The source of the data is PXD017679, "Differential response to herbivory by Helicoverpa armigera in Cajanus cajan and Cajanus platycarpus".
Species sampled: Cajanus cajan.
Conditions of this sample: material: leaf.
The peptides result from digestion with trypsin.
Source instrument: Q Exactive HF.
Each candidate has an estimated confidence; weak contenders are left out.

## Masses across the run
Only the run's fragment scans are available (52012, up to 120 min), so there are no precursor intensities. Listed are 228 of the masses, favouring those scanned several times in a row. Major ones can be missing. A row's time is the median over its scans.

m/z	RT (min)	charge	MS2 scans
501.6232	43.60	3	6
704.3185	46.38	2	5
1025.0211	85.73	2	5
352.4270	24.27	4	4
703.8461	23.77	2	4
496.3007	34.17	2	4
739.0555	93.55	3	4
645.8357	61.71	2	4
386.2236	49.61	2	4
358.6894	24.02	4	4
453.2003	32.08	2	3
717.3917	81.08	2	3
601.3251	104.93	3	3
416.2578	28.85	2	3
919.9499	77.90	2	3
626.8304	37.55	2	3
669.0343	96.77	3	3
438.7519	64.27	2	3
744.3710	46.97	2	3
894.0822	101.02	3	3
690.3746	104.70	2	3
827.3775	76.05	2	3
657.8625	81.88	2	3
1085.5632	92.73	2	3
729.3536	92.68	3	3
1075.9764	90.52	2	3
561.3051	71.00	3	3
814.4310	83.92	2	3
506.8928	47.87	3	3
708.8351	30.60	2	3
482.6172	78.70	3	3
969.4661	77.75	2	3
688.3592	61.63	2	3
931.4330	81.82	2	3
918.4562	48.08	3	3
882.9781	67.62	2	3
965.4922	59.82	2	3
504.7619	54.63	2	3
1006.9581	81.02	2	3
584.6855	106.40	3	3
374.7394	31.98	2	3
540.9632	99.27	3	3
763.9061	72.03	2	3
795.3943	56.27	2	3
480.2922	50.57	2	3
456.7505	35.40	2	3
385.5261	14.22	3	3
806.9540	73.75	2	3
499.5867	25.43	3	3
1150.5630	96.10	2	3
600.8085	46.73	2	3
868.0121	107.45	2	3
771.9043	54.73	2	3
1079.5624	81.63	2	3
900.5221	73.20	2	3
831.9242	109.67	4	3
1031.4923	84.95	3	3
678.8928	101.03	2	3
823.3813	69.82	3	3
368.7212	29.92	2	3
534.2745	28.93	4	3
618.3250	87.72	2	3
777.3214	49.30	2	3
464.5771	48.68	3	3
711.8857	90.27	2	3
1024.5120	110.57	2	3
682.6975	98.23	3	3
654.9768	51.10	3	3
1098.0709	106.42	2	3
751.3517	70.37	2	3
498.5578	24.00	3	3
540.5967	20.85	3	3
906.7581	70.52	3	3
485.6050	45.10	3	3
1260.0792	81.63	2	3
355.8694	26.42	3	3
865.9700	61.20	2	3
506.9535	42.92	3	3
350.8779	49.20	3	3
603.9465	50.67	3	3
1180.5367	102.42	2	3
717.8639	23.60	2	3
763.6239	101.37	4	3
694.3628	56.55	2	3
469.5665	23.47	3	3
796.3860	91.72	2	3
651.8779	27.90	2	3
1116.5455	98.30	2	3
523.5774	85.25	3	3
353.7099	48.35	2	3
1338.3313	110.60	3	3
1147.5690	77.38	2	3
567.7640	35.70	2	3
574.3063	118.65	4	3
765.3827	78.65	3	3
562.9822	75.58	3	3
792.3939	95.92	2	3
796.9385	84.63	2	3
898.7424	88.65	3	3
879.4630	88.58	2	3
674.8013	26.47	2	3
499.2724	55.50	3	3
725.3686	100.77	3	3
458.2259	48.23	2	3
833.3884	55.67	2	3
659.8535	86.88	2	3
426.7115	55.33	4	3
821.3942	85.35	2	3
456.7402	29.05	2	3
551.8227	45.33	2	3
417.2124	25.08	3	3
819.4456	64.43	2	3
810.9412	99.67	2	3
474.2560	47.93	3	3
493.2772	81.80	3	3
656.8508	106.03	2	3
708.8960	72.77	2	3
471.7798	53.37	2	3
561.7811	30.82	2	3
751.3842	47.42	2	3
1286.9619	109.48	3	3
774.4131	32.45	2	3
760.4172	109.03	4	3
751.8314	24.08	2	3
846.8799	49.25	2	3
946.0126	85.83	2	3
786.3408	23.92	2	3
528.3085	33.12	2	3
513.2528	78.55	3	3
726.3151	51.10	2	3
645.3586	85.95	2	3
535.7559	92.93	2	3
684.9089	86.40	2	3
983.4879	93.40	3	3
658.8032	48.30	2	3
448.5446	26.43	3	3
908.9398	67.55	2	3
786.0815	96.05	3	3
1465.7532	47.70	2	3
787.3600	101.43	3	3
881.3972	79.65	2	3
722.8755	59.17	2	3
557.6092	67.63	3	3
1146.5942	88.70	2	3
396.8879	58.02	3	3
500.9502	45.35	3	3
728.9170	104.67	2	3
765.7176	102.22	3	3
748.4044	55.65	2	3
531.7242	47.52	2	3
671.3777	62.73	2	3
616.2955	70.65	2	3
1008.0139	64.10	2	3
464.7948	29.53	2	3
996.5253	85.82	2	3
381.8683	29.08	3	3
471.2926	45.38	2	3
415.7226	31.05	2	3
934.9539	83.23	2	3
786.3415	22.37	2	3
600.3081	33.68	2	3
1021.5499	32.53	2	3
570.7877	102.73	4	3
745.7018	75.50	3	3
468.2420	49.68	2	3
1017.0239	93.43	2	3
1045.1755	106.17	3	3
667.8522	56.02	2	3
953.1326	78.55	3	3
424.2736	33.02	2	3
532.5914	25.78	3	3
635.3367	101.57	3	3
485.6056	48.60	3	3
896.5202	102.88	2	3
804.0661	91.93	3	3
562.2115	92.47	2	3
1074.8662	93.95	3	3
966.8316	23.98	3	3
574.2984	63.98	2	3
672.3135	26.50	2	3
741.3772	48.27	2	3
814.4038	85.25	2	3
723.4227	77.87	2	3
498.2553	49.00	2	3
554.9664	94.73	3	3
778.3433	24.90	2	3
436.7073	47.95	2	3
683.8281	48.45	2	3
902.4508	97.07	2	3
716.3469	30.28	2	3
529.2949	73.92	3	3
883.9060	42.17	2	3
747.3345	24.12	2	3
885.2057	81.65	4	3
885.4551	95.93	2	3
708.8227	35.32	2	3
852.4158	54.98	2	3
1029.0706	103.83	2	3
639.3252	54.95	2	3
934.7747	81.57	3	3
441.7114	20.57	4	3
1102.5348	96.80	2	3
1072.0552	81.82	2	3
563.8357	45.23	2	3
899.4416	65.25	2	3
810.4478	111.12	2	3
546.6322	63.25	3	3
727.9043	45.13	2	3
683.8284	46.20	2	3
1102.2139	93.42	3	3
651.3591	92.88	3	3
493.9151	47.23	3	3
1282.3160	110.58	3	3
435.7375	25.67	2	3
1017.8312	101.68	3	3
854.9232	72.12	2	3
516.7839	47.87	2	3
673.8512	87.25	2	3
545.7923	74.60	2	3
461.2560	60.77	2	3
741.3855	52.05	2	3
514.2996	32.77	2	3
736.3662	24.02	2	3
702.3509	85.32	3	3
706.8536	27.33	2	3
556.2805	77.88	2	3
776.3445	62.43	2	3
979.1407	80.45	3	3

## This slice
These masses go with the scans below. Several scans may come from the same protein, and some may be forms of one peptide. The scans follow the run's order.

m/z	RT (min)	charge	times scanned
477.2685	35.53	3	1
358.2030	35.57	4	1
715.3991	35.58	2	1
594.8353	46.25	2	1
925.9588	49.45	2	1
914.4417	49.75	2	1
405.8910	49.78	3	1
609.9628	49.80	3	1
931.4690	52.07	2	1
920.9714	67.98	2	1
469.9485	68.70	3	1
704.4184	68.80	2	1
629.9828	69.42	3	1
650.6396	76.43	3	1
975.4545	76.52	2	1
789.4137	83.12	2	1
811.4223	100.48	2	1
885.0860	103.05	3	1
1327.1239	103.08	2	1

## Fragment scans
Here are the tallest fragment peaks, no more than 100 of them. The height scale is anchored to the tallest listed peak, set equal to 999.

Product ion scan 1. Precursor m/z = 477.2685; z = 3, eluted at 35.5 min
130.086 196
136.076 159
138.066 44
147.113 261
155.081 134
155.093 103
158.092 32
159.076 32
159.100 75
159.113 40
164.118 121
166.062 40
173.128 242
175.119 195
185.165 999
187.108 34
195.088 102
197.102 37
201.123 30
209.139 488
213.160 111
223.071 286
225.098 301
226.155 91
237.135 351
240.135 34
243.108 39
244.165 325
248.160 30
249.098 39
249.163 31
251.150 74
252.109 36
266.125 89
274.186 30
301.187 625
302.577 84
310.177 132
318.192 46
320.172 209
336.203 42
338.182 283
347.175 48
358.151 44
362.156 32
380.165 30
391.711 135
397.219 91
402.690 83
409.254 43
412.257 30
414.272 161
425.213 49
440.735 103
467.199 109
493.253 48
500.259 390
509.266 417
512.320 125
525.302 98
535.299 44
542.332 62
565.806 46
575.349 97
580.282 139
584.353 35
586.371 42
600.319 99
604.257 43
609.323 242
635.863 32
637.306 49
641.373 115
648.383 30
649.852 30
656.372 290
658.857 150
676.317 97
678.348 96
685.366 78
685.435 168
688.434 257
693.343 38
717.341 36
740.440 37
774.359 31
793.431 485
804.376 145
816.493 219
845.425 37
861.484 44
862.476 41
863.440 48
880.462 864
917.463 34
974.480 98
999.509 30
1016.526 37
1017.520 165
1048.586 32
Assignments: y1-NH3 (130.086); y1 (147.113); internal-GP (155.081); internal-VS-CO (159.113); internal-SL-CO (173.128); a2 (185.165); internal-VS (187.108); internal-HS-CO (197.102); internal-SL (201.123); b2 (213.160); internal-HS (225.098); y2-H2O (226.155); internal-NQ (243.108); y2 (244.165); internal-LH (251.150); internal-HN (252.109); y3 (301.187); internal-SLH-H2O (320.172); internal-SLH (338.182); internal-HSH (362.156); internal-HNQ (380.165); y7++ (397.219); y4 (414.272); internal-SLHS (425.213); y8++ (440.735); internal-SHNQ (467.199); internal-HNQI (493.253); b9-NH3++ (500.259); y9++ (509.266); y5-NH3 (525.302); y5 (542.332); y10++ (565.806); y11-H2O++ (600.319); y11++ (609.323); y12-H2O++ (649.852); y6 (656.372); y12++ (658.857); y7 (793.431); y8-NH3 (863.440); y8 (880.462); b9-NH3 (999.509); b9 (1016.526); y9 (1017.520)
Proposed peptide: LVSLHSHNQIGPK
Probability correct: 99%
Other candidates: -

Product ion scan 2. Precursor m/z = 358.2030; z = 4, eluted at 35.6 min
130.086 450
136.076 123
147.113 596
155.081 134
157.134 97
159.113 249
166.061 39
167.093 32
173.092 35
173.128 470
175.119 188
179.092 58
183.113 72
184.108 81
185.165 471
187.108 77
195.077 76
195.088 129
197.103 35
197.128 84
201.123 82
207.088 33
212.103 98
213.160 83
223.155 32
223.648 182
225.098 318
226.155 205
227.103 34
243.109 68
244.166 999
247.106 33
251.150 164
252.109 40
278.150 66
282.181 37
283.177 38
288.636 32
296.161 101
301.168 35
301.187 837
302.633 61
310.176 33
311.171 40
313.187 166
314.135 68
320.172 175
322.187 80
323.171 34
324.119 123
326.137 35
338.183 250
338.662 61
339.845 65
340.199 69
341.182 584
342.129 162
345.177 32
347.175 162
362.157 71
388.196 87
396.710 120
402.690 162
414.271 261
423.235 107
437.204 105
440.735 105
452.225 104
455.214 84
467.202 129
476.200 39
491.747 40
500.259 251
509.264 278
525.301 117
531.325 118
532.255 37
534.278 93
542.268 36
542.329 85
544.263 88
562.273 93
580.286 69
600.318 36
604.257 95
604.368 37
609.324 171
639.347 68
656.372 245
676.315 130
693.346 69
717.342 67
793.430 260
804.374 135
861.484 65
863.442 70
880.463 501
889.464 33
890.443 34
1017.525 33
The same neutral mass as scan 1, in a different charge state and at about the same time. Shared peaks include scan 1's y5, y6, y7, y8, y8++, y9, y9++ and y11++.
Assignments: y1-NH3 (130.086); y1 (147.113); internal-GP (155.081); internal-VS-CO (159.113); internal-SL-CO (173.128); internal-SL-H2O (183.113); a2 (185.165); internal-VS (187.108); internal-HS-CO (197.103); internal-SL (201.123); internal-HS-H2O (207.088); b2 (213.160); internal-LH-CO (223.155); internal-HS (225.098); y2-H2O (226.155); internal-NQ (243.109); y2 (244.166); internal-LH (251.150); internal-HN (252.109); b3-H2O (282.181); y3-H2O (283.177); y3 (301.187); internal-SLH-H2O (320.172); internal-SLH (338.183); y9+++ (339.845); internal-HSH (362.157); y4 (414.271); y8++ (440.735); internal-SHNQ (467.202); internal-HSHN (476.200); y9++ (509.264); y5-NH3 (525.301); y5 (542.329); y11-H2O++ (600.318); y11++ (609.324); y6-NH3 (639.347); y6 (656.372); y7 (793.430); y8-NH3 (863.442); y8 (880.463); y9 (1017.525)
Proposed peptide: LVSLHSHNQIGPK
Probability correct: 99%
Other candidates: -

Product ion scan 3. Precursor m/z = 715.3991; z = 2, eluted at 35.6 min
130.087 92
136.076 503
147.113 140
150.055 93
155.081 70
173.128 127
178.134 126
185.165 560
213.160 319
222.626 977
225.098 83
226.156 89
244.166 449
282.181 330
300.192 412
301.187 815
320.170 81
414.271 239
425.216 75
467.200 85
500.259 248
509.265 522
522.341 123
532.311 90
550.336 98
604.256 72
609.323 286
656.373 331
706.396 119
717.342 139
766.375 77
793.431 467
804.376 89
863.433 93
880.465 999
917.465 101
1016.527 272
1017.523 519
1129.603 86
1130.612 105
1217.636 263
The same neutral mass as scan 1, at another charge and at about the same time. The peaks in common include that scan's y3, y4, y6, y7, y8, y9, y9++ and y11++.
Assignments: y1-NH3 (130.087); y1 (147.113); internal-GP (155.081); a2 (185.165); b2 (213.160); internal-HS (225.098); y2-H2O (226.156); y2 (244.166); b3-H2O (282.181); b3 (300.192); y3 (301.187); y4 (414.271); internal-SLHS (425.216); internal-SHNQ (467.200); b9-NH3++ (500.259); y9++ (509.265); a5 (522.341); b5 (550.336); y11++ (609.323); y6 (656.373); prec-H2O++ (706.396); y7 (793.431); y8-NH3 (863.433); y8 (880.465); b9 (1016.527); y9 (1017.523); b10 (1129.603); y10 (1130.612); y11 (1217.636)
Proposed peptide: LVSLHSHNQIGPK
Probability correct: 99%
Other candidates: -

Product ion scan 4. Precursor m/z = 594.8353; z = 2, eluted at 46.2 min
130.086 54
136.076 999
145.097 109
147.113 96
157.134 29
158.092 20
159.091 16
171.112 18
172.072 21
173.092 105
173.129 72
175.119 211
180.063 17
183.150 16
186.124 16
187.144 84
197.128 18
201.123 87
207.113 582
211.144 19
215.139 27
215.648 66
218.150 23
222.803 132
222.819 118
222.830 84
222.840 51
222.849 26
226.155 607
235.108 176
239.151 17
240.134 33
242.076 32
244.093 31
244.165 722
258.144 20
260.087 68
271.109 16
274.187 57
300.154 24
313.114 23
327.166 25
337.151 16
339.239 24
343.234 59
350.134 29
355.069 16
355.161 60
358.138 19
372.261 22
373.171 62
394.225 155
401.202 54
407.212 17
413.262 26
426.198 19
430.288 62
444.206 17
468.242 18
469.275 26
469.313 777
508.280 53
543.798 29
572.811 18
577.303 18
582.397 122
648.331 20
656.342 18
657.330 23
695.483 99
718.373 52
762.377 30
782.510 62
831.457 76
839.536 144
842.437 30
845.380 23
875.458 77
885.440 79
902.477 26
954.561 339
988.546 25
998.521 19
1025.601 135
Assignments: y1-NH3 (130.086); imm. Y (136.076); y1 (147.113); internal-SL-CO (173.129); internal-IP-CO (183.150); internal-SL (201.123); a2 (207.113); internal-IP (211.144); y2-H2O (226.155); b2 (235.108); internal-GSL-H2O (240.134); internal-DGS-H2O (242.076); internal-ADG (244.093); y2 (244.165); internal-GSL (258.144); internal-DGS (260.087); internal-IPK (339.239); b3 (350.134); y3 (372.261); internal-DGSL (373.171); y9-NH3++ (469.275); y4 (469.313); y5 (582.397); y6 (695.483); y7 (782.510); y8 (839.536); y9 (954.561); y10 (1025.601)
Proposed peptide: YADGSLIPKPK
Probability correct: 99%
Other candidates: -

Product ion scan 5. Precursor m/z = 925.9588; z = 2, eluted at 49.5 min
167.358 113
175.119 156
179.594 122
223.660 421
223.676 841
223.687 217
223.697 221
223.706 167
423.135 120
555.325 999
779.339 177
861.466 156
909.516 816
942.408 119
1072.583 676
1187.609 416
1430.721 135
Assignments: y1 (175.119); internal-FC[Carbamidomethyl]D (423.135); y5 (555.325); b6 (779.339); y8 (909.516); b7 (942.408); y9 (1072.583); y10 (1187.609); y12 (1430.721)
Proposed peptide: LFC[Carbamidomethyl]DKDYPEKPPSVR
Probability correct: 90%
Other candidates: -

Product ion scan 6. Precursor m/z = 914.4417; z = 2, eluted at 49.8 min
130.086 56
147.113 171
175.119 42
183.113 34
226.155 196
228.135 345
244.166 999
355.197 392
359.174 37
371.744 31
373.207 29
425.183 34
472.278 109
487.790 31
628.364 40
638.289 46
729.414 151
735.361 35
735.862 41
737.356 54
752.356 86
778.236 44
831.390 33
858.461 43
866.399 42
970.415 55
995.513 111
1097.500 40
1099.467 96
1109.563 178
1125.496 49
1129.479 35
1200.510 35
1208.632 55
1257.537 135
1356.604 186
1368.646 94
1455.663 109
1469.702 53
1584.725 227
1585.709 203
Assignments: y1-NH3 (130.086); y1 (147.113); y2-H2O (226.155); b2 (228.135); y2 (244.166); y3-H2O (355.197); b3 (359.174); y3 (373.207); y4 (472.278); y6 (628.364); y7 (729.414); y13++ (735.361); y13++ isotope (735.862); y8 (858.461); b8 (970.415); y9 (995.513); b9 (1099.467); y10 (1109.563); b10 (1200.510); y11 (1208.632); b11 (1257.537); b12 (1356.604); y12 (1368.646); b13 (1455.663); y13 (1469.702); b14 (1584.725)
Proposed peptide: INMTC[Carbamidomethyl]VNHETGVVEPK
Probability correct: 99%
Other candidates: -

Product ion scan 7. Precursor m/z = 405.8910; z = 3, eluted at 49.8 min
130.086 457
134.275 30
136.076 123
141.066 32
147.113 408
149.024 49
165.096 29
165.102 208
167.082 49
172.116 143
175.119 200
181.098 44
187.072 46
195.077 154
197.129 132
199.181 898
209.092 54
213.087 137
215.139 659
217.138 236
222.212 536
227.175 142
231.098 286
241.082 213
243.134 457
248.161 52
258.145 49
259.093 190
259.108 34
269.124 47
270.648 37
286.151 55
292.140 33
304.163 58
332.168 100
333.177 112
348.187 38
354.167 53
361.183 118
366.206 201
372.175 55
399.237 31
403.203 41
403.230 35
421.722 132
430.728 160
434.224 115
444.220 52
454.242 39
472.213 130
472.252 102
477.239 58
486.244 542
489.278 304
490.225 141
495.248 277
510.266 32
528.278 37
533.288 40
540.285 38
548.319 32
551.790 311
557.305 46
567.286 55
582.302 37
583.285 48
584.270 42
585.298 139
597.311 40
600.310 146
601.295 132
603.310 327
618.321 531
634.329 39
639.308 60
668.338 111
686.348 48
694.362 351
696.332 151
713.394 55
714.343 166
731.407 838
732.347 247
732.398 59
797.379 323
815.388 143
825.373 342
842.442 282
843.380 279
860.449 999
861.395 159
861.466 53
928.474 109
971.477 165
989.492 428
Assignments: y1-NH3 (130.086); y1 (147.113); internal-GE (187.072); a2 (199.181); internal-LE-CO (215.139); b2 (227.175); internal-EE-CO (231.098); internal-EE-H2O (241.082); internal-LE (243.134); y2-H2O (258.145); internal-EE (259.093); internal-ER (286.151); y3 (333.177); internal-LEE-H2O (354.167); y6++ (366.206); internal-LEE (372.175); internal-LER (399.237); y7-H2O++ (421.722); y7++ (430.728); internal-ERGE (472.213); y4-NH3 (472.252); y8-H2O++ (486.244); y4 (489.278); y8++ (495.248); internal-ELER (528.278); y9++ (551.790); y5-H2O (600.310); y5-NH3 (601.295); y5 (618.321); y6-H2O (713.394); y6 (731.407); y7-H2O (842.442); y7 (860.449); y8-H2O (971.477); y8 (989.492)
Proposed peptide: LLEELERGEK
Probability correct: 99%
Other candidates: -
Probable second peptide in the scan: MLFQPGHVER (3+), giving y1 (175.119); y2 (304.163); y3 (403.230); y4 (540.285); y5 (597.311); y6 (694.362)

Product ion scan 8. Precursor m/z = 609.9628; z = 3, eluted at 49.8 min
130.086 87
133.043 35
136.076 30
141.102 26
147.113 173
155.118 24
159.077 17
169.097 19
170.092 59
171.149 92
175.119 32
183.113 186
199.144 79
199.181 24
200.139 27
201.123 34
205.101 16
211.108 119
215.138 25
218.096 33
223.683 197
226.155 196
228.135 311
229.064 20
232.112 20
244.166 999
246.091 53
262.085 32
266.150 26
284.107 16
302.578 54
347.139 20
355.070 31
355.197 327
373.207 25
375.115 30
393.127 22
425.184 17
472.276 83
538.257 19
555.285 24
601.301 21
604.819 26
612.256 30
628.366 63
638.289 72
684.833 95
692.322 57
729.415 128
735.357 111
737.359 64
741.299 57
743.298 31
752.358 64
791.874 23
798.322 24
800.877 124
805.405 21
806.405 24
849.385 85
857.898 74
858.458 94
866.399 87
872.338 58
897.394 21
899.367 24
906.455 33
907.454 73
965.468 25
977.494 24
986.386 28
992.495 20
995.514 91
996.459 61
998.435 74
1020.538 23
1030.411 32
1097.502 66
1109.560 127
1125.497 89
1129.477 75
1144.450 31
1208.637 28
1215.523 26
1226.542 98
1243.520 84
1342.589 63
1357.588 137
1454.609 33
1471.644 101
Same neutral mass as scan 6, at another charge and at about the same time. The peaks in common include that scan's y4, y6, y7, y8, y9, y10, y11 and y13++.
Assignments: y1-NH3 (130.086); imm. C(cam) (133.043); y1 (147.113); internal-TG (159.077); internal-VV-CO (171.149); internal-VV (199.144); a2 (200.139); b2-NH3 (211.108); internal-NM-CO (218.096); y2-H2O (226.155); b2 (228.135); y2 (244.166); internal-NM (246.091); internal-TC[Carbamidomethyl] (262.085); internal-NMT (347.139); y3-H2O (355.197); y3 (373.207); internal-MTC[Carbamidomethyl]-H2O (375.115); internal-MTC[Carbamidomethyl] (393.127); y4 (472.276); y10++ (555.285); y11++ (604.819); y6 (628.366); y12++ (684.833); y7 (729.415); y13++ (735.357); y14-H2O++ (791.874); y14++ (800.877); y15-NH3++ (849.385); y15++ (857.898); y8 (858.458); y9 (995.514); y10 (1109.560); y11 (1208.637)
Proposed peptide: INMTC[Carbamidomethyl]VNHETGVVEPK
Probability correct: 99%
Other candidates: -

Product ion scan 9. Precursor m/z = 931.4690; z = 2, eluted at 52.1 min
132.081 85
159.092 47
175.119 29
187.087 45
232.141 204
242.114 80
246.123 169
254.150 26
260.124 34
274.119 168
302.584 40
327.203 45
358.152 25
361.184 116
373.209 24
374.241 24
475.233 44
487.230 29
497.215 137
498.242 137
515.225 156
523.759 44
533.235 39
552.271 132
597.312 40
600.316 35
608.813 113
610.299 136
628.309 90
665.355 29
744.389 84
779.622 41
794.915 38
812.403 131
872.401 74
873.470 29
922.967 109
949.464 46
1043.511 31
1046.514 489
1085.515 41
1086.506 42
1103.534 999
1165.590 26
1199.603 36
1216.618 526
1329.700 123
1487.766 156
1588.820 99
Assignments: imm. W (159.092); y1 (175.119); y2 (232.141); internal-TGT-H2O (242.114); a2 (246.123); internal-TGT (260.124); b2 (274.119); y3 (361.184); internal-TGTI (373.209); y8++ (475.233); y4 (498.242); b5-H2O (515.225); y9++ (523.759); b5 (533.235); y10++ (552.271); y5 (597.312); y11++ (608.813); b6-H2O (628.309); y12++ (665.355); y14++ (744.389); y15++ (794.915); y7 (812.403); y8 (949.464); y9 (1046.514); y10-H2O (1085.515); y10-NH3 (1086.506); y10 (1103.534); y11-NH3 (1199.603); y11 (1216.618); y12 (1329.700); y14 (1487.766); y15 (1588.820)
Proposed peptide: SWTGTIIGPHNTVHEGR
Probability correct: 99%
Other candidates: -

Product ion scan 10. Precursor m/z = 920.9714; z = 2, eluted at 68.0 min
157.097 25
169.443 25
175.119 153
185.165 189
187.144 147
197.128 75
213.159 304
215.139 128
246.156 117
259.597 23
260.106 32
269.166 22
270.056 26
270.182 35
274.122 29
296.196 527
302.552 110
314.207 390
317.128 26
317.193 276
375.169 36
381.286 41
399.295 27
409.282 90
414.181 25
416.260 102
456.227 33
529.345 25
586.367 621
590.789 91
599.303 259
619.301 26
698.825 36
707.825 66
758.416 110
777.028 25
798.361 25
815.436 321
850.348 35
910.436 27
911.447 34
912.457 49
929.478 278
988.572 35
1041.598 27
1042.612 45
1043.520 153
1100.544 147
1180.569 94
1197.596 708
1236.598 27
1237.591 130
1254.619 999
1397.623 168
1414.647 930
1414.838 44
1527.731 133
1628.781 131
Assignments: y1 (175.119); a2 (185.165); internal-LT-CO (187.144); internal-LT-H2O (197.128); b2 (213.159); internal-LT (215.139); y2 (246.156); internal-GLV (270.182); internal-IC[Carbamidomethyl] (274.122); b3-H2O (296.196); b3 (314.207); y3 (317.193); internal-TIC[Carbamidomethyl] (375.169); b4-H2O (409.282); y4 (416.260); y5 (529.345); y6 (586.367); y13-NH3++ (590.789); y13++ (599.303); y14-NH3++ (619.301); y15-H2O++ (698.825); y15++ (707.825); y8 (758.416); y9 (815.436); b9 (912.457); y10 (929.478); y11 (1043.520); y12 (1100.544); y13-NH3 (1180.569); y13 (1197.596); y14-H2O (1236.598); y14-NH3 (1237.591); y14 (1254.619); y15-NH3 (1397.623); y15 (1414.647); y16 (1527.731); y17 (1628.781)
Proposed peptide: VLTIC[Carbamidomethyl]GPGNNGGDGLVAAR
Probability correct: 99%
Other candidates: -

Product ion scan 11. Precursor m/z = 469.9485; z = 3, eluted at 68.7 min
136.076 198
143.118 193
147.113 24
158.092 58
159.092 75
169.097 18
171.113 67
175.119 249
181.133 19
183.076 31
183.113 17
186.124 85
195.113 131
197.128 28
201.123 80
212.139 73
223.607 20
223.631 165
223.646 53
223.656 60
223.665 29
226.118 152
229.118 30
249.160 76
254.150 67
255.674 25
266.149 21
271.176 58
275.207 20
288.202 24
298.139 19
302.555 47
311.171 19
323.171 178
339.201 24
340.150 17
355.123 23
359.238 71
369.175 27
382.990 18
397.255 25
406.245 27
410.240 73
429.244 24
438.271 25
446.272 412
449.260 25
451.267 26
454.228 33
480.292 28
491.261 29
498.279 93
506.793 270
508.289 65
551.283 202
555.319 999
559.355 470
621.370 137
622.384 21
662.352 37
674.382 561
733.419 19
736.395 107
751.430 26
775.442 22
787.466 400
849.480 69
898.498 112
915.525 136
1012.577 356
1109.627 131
Assignments: a2 (143.118); y1-NH3 (158.092); b2 (171.113); y1 (175.119); internal-IS-H2O (183.113); internal-GK (186.124); internal-PP (195.113); internal-IS (201.123); internal-PQ (226.118); internal-ID (229.118); y2-NH3 (271.176); y2 (288.202); internal-PPQ (323.171); internal-PQI (339.201); y3 (359.238); y4-NH3 (429.244); y4 (446.272); y8-H2O++ (449.260); internal-KPPQ (451.267); internal-PQID (454.228); y9-NH3++ (498.279); y9++ (506.793); internal-PPQID (551.283); y10++ (555.319); y5 (559.355); b6 (621.370); y6 (674.382); y7 (787.466); b8 (849.480); y8-NH3 (898.498); y8 (915.525); y9 (1012.577); y10 (1109.627)
Proposed peptide: IGKPPQIDISALR
Probability correct: 99%
Other candidates: -

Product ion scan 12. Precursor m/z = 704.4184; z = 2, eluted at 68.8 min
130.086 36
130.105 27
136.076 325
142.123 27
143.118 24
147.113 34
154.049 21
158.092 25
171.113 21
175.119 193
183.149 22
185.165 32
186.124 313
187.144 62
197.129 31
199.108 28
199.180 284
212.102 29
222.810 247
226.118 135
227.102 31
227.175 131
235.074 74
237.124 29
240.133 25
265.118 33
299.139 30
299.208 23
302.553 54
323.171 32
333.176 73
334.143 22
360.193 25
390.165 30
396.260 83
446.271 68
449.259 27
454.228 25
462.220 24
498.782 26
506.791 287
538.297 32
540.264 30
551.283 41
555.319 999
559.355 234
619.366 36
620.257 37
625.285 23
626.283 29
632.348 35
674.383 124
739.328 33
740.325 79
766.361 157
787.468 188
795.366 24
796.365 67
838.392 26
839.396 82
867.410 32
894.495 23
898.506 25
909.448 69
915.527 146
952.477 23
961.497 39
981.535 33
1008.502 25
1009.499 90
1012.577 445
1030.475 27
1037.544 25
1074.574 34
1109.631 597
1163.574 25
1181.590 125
The same neutral mass as scan 11, at another charge and at about the same time. Shared peaks include that scan's y5, y6, y7, y8, y9, y9++, y10 and y10++.
Assignments: a2 (143.118); y1-NH3 (158.092); b2 (171.113); y1 (175.119); internal-GK (186.124); internal-PQ (226.118); b3 (299.208); internal-PPQ (323.171); b4 (396.260); y4 (446.271); y8-H2O++ (449.259); internal-PQID (454.228); y9++ (506.791); internal-PPQID (551.283); y10++ (555.319); y5 (559.355); y11++ (619.366); y6 (674.383); y7 (787.468); y8-NH3 (898.506); y8 (915.527); y9 (1012.577); y10 (1109.631)
Proposed peptide: IGKPPQIDISALR
Probability correct: 99%
Other candidates: -
Probable second peptide in the scan: LLATGLVNYEGEK (2+), giving y1 (147.113); b2 (227.175); y3 (333.176); y4 (462.220); y5 (625.285); y6 (739.328); y7 (838.392); y9 (1008.502)

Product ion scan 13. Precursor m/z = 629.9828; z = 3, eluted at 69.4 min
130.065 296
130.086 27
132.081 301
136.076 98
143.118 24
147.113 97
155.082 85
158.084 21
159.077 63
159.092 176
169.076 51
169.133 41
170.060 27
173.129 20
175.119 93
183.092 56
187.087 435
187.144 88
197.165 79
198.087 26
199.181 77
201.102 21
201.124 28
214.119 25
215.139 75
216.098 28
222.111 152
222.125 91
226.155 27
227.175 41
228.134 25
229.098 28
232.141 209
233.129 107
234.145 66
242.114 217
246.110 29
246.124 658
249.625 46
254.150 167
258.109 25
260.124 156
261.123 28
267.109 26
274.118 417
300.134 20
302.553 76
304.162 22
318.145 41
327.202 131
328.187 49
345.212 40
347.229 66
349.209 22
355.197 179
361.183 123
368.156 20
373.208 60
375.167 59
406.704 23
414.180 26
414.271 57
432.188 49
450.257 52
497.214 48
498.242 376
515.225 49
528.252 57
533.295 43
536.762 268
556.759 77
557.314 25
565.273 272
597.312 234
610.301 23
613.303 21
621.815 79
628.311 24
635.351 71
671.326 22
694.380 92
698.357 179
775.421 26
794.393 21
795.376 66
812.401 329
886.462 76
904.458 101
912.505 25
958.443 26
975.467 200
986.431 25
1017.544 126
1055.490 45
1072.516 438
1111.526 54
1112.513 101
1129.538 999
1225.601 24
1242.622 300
Assignments: imm. Y (136.076); internal-GP (155.082); internal-TG (159.077); imm. W (159.092); internal-TV-CO (173.129); y1 (175.119); internal-TI-CO (187.144); internal-NT-H2O (198.087); internal-II-CO (199.181); internal-TV (201.124); internal-TI (215.139); internal-NT (216.098); internal-II (227.175); y2 (232.141); internal-PY-CO (233.129); internal-TGT-H2O (242.114); a2 (246.124); y4++ (249.625); internal-TGT (260.124); internal-PY (261.123); internal-HE (267.109); b2 (274.118); internal-GPY (318.145); y3 (361.183); internal-TGTI (373.208); b3 (375.167); y7++ (406.704); b4-H2O (414.180); b4 (432.188); y4 (498.242); b5-H2O (515.225); y9-NH3++ (528.252); y9++ (536.762); y10-NH3++ (556.759); y10++ (565.273); y5 (597.312); y11-NH3++ (613.303); y11++ (621.815); b6-H2O (628.311); y6 (698.357); y7-H2O (794.393); y7-NH3 (795.376); y7 (812.401); y8-NH3 (958.443); y8 (975.467); y9-NH3 (1055.490); y9 (1072.516); y10-H2O (1111.526); y10-NH3 (1112.513); y10 (1129.538); y11-NH3 (1225.601); y11 (1242.622)
Proposed peptide: SWTGTIIGPYNTVHEGR
Probability correct: 99%
Other candidates: -

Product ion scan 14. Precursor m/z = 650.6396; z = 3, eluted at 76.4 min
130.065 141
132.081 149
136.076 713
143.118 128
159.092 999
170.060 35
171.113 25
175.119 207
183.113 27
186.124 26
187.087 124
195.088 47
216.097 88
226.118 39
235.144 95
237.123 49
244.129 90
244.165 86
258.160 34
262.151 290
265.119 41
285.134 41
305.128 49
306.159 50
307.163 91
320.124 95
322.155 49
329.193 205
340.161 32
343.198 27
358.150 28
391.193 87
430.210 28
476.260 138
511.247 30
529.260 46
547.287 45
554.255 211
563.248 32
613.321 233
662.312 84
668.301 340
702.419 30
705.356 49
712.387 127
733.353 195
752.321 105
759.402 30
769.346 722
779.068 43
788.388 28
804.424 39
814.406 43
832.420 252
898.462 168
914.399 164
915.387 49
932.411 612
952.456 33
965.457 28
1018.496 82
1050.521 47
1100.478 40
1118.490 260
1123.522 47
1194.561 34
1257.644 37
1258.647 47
Assignments: imm. Y (136.076); a2 (143.118); imm. W (159.092); b2 (171.113); y1 (175.119); internal-TN (216.097); internal-YT-CO (237.123); internal-DK (244.129); y2 (262.151); internal-YT (265.119); b6-NH3++ (285.134); internal-DGF (320.124); y3 (391.193); b5-H2O (511.247); b5 (529.260); y4 (554.255); y5 (668.301); a7 (705.356); b7 (733.353); y6-NH3 (752.321); y6 (769.346); a8 (804.424); b8-H2O (814.406); b8 (832.420); y7-H2O (914.399); y7-NH3 (915.387); y7 (932.411); b9 (1018.496); y8-H2O (1100.478); y8 (1118.490)
Proposed peptide: GLDKDGFVWYTNYESR
Probability correct: 99%
Other candidates: -

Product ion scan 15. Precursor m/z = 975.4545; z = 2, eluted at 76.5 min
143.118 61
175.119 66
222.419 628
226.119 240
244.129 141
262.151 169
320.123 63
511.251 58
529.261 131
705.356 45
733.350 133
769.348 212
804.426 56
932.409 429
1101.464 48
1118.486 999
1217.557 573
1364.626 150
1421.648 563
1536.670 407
The same neutral mass as scan 14, in a different charge state and at about the same time. The peaks in common include scan 14's b5, b7, y1, y2, y6, y7 and y8.
Assignments: a2 (143.118); y1 (175.119); internal-DK (244.129); y2 (262.151); internal-DGF (320.123); b5-H2O (511.251); b5 (529.261); a7 (705.356); b7 (733.350); y6 (769.348); y7 (932.409); y8-NH3 (1101.464); y8 (1118.486); y9 (1217.557); y10 (1364.626); y11 (1421.648); y12 (1536.670)
Proposed peptide: GLDKDGFVWYTNYESR
Probability correct: 99%
Other candidates: -

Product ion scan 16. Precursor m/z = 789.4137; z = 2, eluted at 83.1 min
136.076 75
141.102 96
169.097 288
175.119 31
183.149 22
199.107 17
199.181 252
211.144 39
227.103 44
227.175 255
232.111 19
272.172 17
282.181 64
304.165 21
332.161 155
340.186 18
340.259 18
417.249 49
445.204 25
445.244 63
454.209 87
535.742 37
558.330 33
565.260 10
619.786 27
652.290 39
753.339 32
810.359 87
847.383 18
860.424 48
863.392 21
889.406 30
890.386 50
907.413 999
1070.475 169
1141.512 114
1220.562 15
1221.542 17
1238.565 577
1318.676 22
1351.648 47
Assignments: imm. Y (136.076); internal-PA-CO (141.102); internal-PA (169.097); y1 (175.119); internal-LP-CO (183.149); a2 (199.181); internal-LP (211.144); b2 (227.175); internal-LPA (282.181); internal-PAY (332.161); b3 (340.259); y8-H2O++ (445.204); internal-LPAY (445.244); y8++ (454.209); y9++ (535.742); y4 (565.260); y11++ (619.786); y5 (652.290); y6 (753.339); y7 (810.359); y8-H2O (889.406); y8-NH3 (890.386); y8 (907.413); y9 (1070.475); y10 (1141.512); y11-H2O (1220.562); y11-NH3 (1221.542); y11 (1238.565); y12 (1351.648)
Proposed peptide: LILPAYPGTSMC[Carbamidomethyl]VR
Probability correct: 99%
Other candidates: -

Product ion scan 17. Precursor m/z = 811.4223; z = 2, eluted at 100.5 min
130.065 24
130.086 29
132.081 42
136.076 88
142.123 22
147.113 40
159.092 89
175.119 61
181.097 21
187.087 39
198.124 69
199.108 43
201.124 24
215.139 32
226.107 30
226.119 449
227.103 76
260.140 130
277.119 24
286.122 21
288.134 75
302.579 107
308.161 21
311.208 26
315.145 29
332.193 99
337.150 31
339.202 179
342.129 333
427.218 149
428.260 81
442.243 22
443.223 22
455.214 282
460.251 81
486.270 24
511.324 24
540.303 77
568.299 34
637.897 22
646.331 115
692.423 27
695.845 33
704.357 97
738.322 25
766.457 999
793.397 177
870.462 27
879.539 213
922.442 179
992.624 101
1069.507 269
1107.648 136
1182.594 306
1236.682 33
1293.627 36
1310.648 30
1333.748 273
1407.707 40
Assignments: y1-NH3 (130.086); y1 (147.113); imm. W (159.092); b2 (215.139); y3 (332.193); internal-PQL (339.202); y4-H2O (442.243); y4-NH3 (443.223); y4 (460.251); internal-PQLF (486.270); y5 (646.331); y11-NH3++ (695.845); y11++ (704.357); y6 (793.397); y7 (922.442); y8 (1069.507); y9 (1182.594); y10-NH3 (1293.627); y10 (1310.648); y11 (1407.707)
Proposed peptide: LTPQLFEFWQGQK
Probability correct: 99%
Other candidates: -
Probable second peptide in the scan: TWPEDIIPLQPVGR (2+), giving y1 (175.119); b2 (288.134); y4 (428.260); y7 (766.457); y8 (879.539); y9 (992.624); y10 (1107.648); y12 (1333.748)

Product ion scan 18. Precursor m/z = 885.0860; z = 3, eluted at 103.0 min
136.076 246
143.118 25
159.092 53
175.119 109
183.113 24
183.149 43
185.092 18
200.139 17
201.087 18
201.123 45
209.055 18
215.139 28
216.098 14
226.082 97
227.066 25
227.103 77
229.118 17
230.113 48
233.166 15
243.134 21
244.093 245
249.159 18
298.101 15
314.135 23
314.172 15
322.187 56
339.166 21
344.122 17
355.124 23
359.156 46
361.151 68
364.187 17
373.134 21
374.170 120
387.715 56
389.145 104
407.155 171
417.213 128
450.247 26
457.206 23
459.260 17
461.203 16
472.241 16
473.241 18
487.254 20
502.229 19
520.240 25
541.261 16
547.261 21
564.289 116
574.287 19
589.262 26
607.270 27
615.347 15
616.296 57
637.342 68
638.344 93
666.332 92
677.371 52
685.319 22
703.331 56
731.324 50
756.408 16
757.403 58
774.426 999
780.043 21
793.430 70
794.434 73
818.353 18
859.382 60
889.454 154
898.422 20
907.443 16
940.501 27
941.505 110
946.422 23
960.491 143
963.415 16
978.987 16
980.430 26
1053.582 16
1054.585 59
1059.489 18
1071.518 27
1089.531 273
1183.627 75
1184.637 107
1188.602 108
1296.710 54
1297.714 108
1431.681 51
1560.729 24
Assignments: imm. Y (136.076); y1 (175.119); internal-IS-H2O (183.113); internal-SP (185.092); internal-EA (201.087); internal-IS (201.123); internal-LE-CO (215.139); a2 (216.098); b2-H2O (226.082); b2-NH3 (227.066); internal-PE (227.103); internal-VE (229.118); internal-LE (243.134); b2 (244.093); internal-SPE (314.135); y2 (322.187); internal-EDQ-H2O (355.124); internal-YIS (364.187); internal-EDQ (373.134); internal-PEF (374.170); y6++ (387.715); b3-H2O (389.145); b3 (407.155); y3 (450.247); internal-SPEF (461.203); internal-PEFL (487.254); b4-H2O (502.229); b4 (520.240); y4-NH3 (547.261); y4 (564.289); b5-H2O (589.262); b5 (607.270); internal-PEFLE (616.296); y5 (677.371); internal-PEFLED (731.324); y6-NH3 (757.403); y6 (774.426); y7 (889.454); y8 (960.491); b8-NH3 (963.415); b8 (980.430); y9-H2O (1071.518); y9 (1089.531); y10 (1188.602); y12 (1431.681); y13 (1560.729)
Proposed peptide: ENYISPEFLEDQVEADPINQFR
Probability correct: 99%
Other candidates: -
Probable second peptide in the scan: SAAEILELFGVPHEVR (2+), giving b3 (230.113); b4 (359.156); b5 (472.241); y5 (637.342); y7 (793.430); y8 (940.501); y9 (1053.582)

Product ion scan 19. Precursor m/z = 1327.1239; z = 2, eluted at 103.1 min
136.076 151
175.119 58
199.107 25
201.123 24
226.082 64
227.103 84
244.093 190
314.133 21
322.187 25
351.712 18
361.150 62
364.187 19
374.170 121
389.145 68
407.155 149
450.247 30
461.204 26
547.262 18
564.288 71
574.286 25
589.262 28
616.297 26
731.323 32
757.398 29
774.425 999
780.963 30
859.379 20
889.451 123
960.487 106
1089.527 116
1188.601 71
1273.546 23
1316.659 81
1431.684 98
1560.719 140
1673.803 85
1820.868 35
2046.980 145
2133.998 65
The same neutral mass as scan 18, at another charge and at about the same time. Shared peaks include scan 18's y4, y6, y7, y8, y9, y10, y12 and y13.
Assignments: imm. Y (136.076); y1 (175.119); internal-PE-CO (199.107); internal-IS (201.123); b2-H2O (226.082); internal-PE (227.103); b2 (244.093); internal-SPE (314.133); y2 (322.187); internal-YIS (364.187); internal-PEF (374.170); b3-H2O (389.145); b3 (407.155); y3 (450.247); internal-SPEF (461.204); y4-NH3 (547.262); y4 (564.288); b5-H2O (589.262); internal-PEFLE (616.297); internal-PEFLED (731.323); y6-NH3 (757.398); y6 (774.425); y7 (889.451); y8 (960.487); y9 (1089.527); y10 (1188.601); y11 (1316.659); y12 (1431.684); y13 (1560.719); y14 (1673.803); y15 (1820.868); y17 (2046.980); y18 (2133.998)
Proposed peptide: ENYISPEFLEDQVEADPINQFR
Probability correct: 99%
Other candidates: -

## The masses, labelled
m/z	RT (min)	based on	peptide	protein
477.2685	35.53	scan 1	LVSLHSHNQIGPK	NAD(P)H-hydrate epimerase (A0A151TSK2)
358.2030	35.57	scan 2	LVSLHSHNQIGPK	NAD(P)H-hydrate epimerase (A0A151TSK2)
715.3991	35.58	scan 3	LVSLHSHNQIGPK	NAD(P)H-hydrate epimerase (A0A151TSK2)
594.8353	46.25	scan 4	YADGSLIPKPK	NAD(P)H-hydrate epimerase (A0A151TSK2)
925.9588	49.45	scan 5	LFC[Carbamidomethyl]DKDYPEKPPSVR	Ubiquitin-conjugating enzyme E2 variant 1D (A0A151U3H5)
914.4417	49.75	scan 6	INMTC[Carbamidomethyl]VNHETGVVEPK	Ubiquitin-conjugating enzyme E2 variant 1D (A0A151U3H5)
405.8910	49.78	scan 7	LLEELERGEK	Ubiquitin-conjugating enzyme E2 variant 1D (A0A151U3H5)
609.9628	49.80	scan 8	INMTC[Carbamidomethyl]VNHETGVVEPK	Ubiquitin-conjugating enzyme E2 variant 1D (A0A151U3H5)
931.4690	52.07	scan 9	SWTGTIIGPHNTVHEGR	Ubiquitin-conjugating enzyme E2 variant 1D (A0A151U3H5)
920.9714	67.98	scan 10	VLTIC[Carbamidomethyl]GPGNNGGDGLVAAR	NAD(P)H-hydrate epimerase (A0A151TSK2)
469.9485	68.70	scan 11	IGKPPQIDISALR	NAD(P)H-hydrate epimerase (A0A151TSK2)
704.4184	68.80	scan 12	IGKPPQIDISALR	NAD(P)H-hydrate epimerase (A0A151TSK2)
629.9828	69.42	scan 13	SWTGTIIGPYNTVHEGR	a variant or close relative of Ubiquitin-conjugating enzyme E2 variant 1D (A0A151U3H5)
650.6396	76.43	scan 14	GLDKDGFVWYTNYESR	NAD(P)H-hydrate epimerase (A0A151TSK2)
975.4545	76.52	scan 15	GLDKDGFVWYTNYESR	NAD(P)H-hydrate epimerase (A0A151TSK2)
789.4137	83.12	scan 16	LILPAYPGTSMC[Carbamidomethyl]VR	NAD(P)H-hydrate epimerase (A0A151TSK2)
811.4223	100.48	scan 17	LTPQLFEFWQGQK	NAD(P)H-hydrate epimerase (A0A151TSK2)
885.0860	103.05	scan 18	ENYISPEFLEDQVEADPINQFR	NAD(P)H-hydrate epimerase (A0A151TSK2)
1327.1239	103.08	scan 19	ENYISPEFLEDQVEADPINQFR	NAD(P)H-hydrate epimerase (A0A151TSK2)

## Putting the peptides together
- Scans 1, 2, 3, 4, 10, 11, 12, 14, 15, 16, 17, 18 and 19: 8 peptides of NAD(P)H-hydrate epimerase (KK1_009260, A0A151TSK2). These scans cover residues 141-159, 236-248, 313-361, 398-413, 492-502 and 509-521 of its 533 residues.
- Scans 5, 6, 7, 8, 9 and 13: 5 peptides of Ubiquitin-conjugating enzyme E2 variant 1D (KK1_006502, A0A151U3H5) or of its close relatives.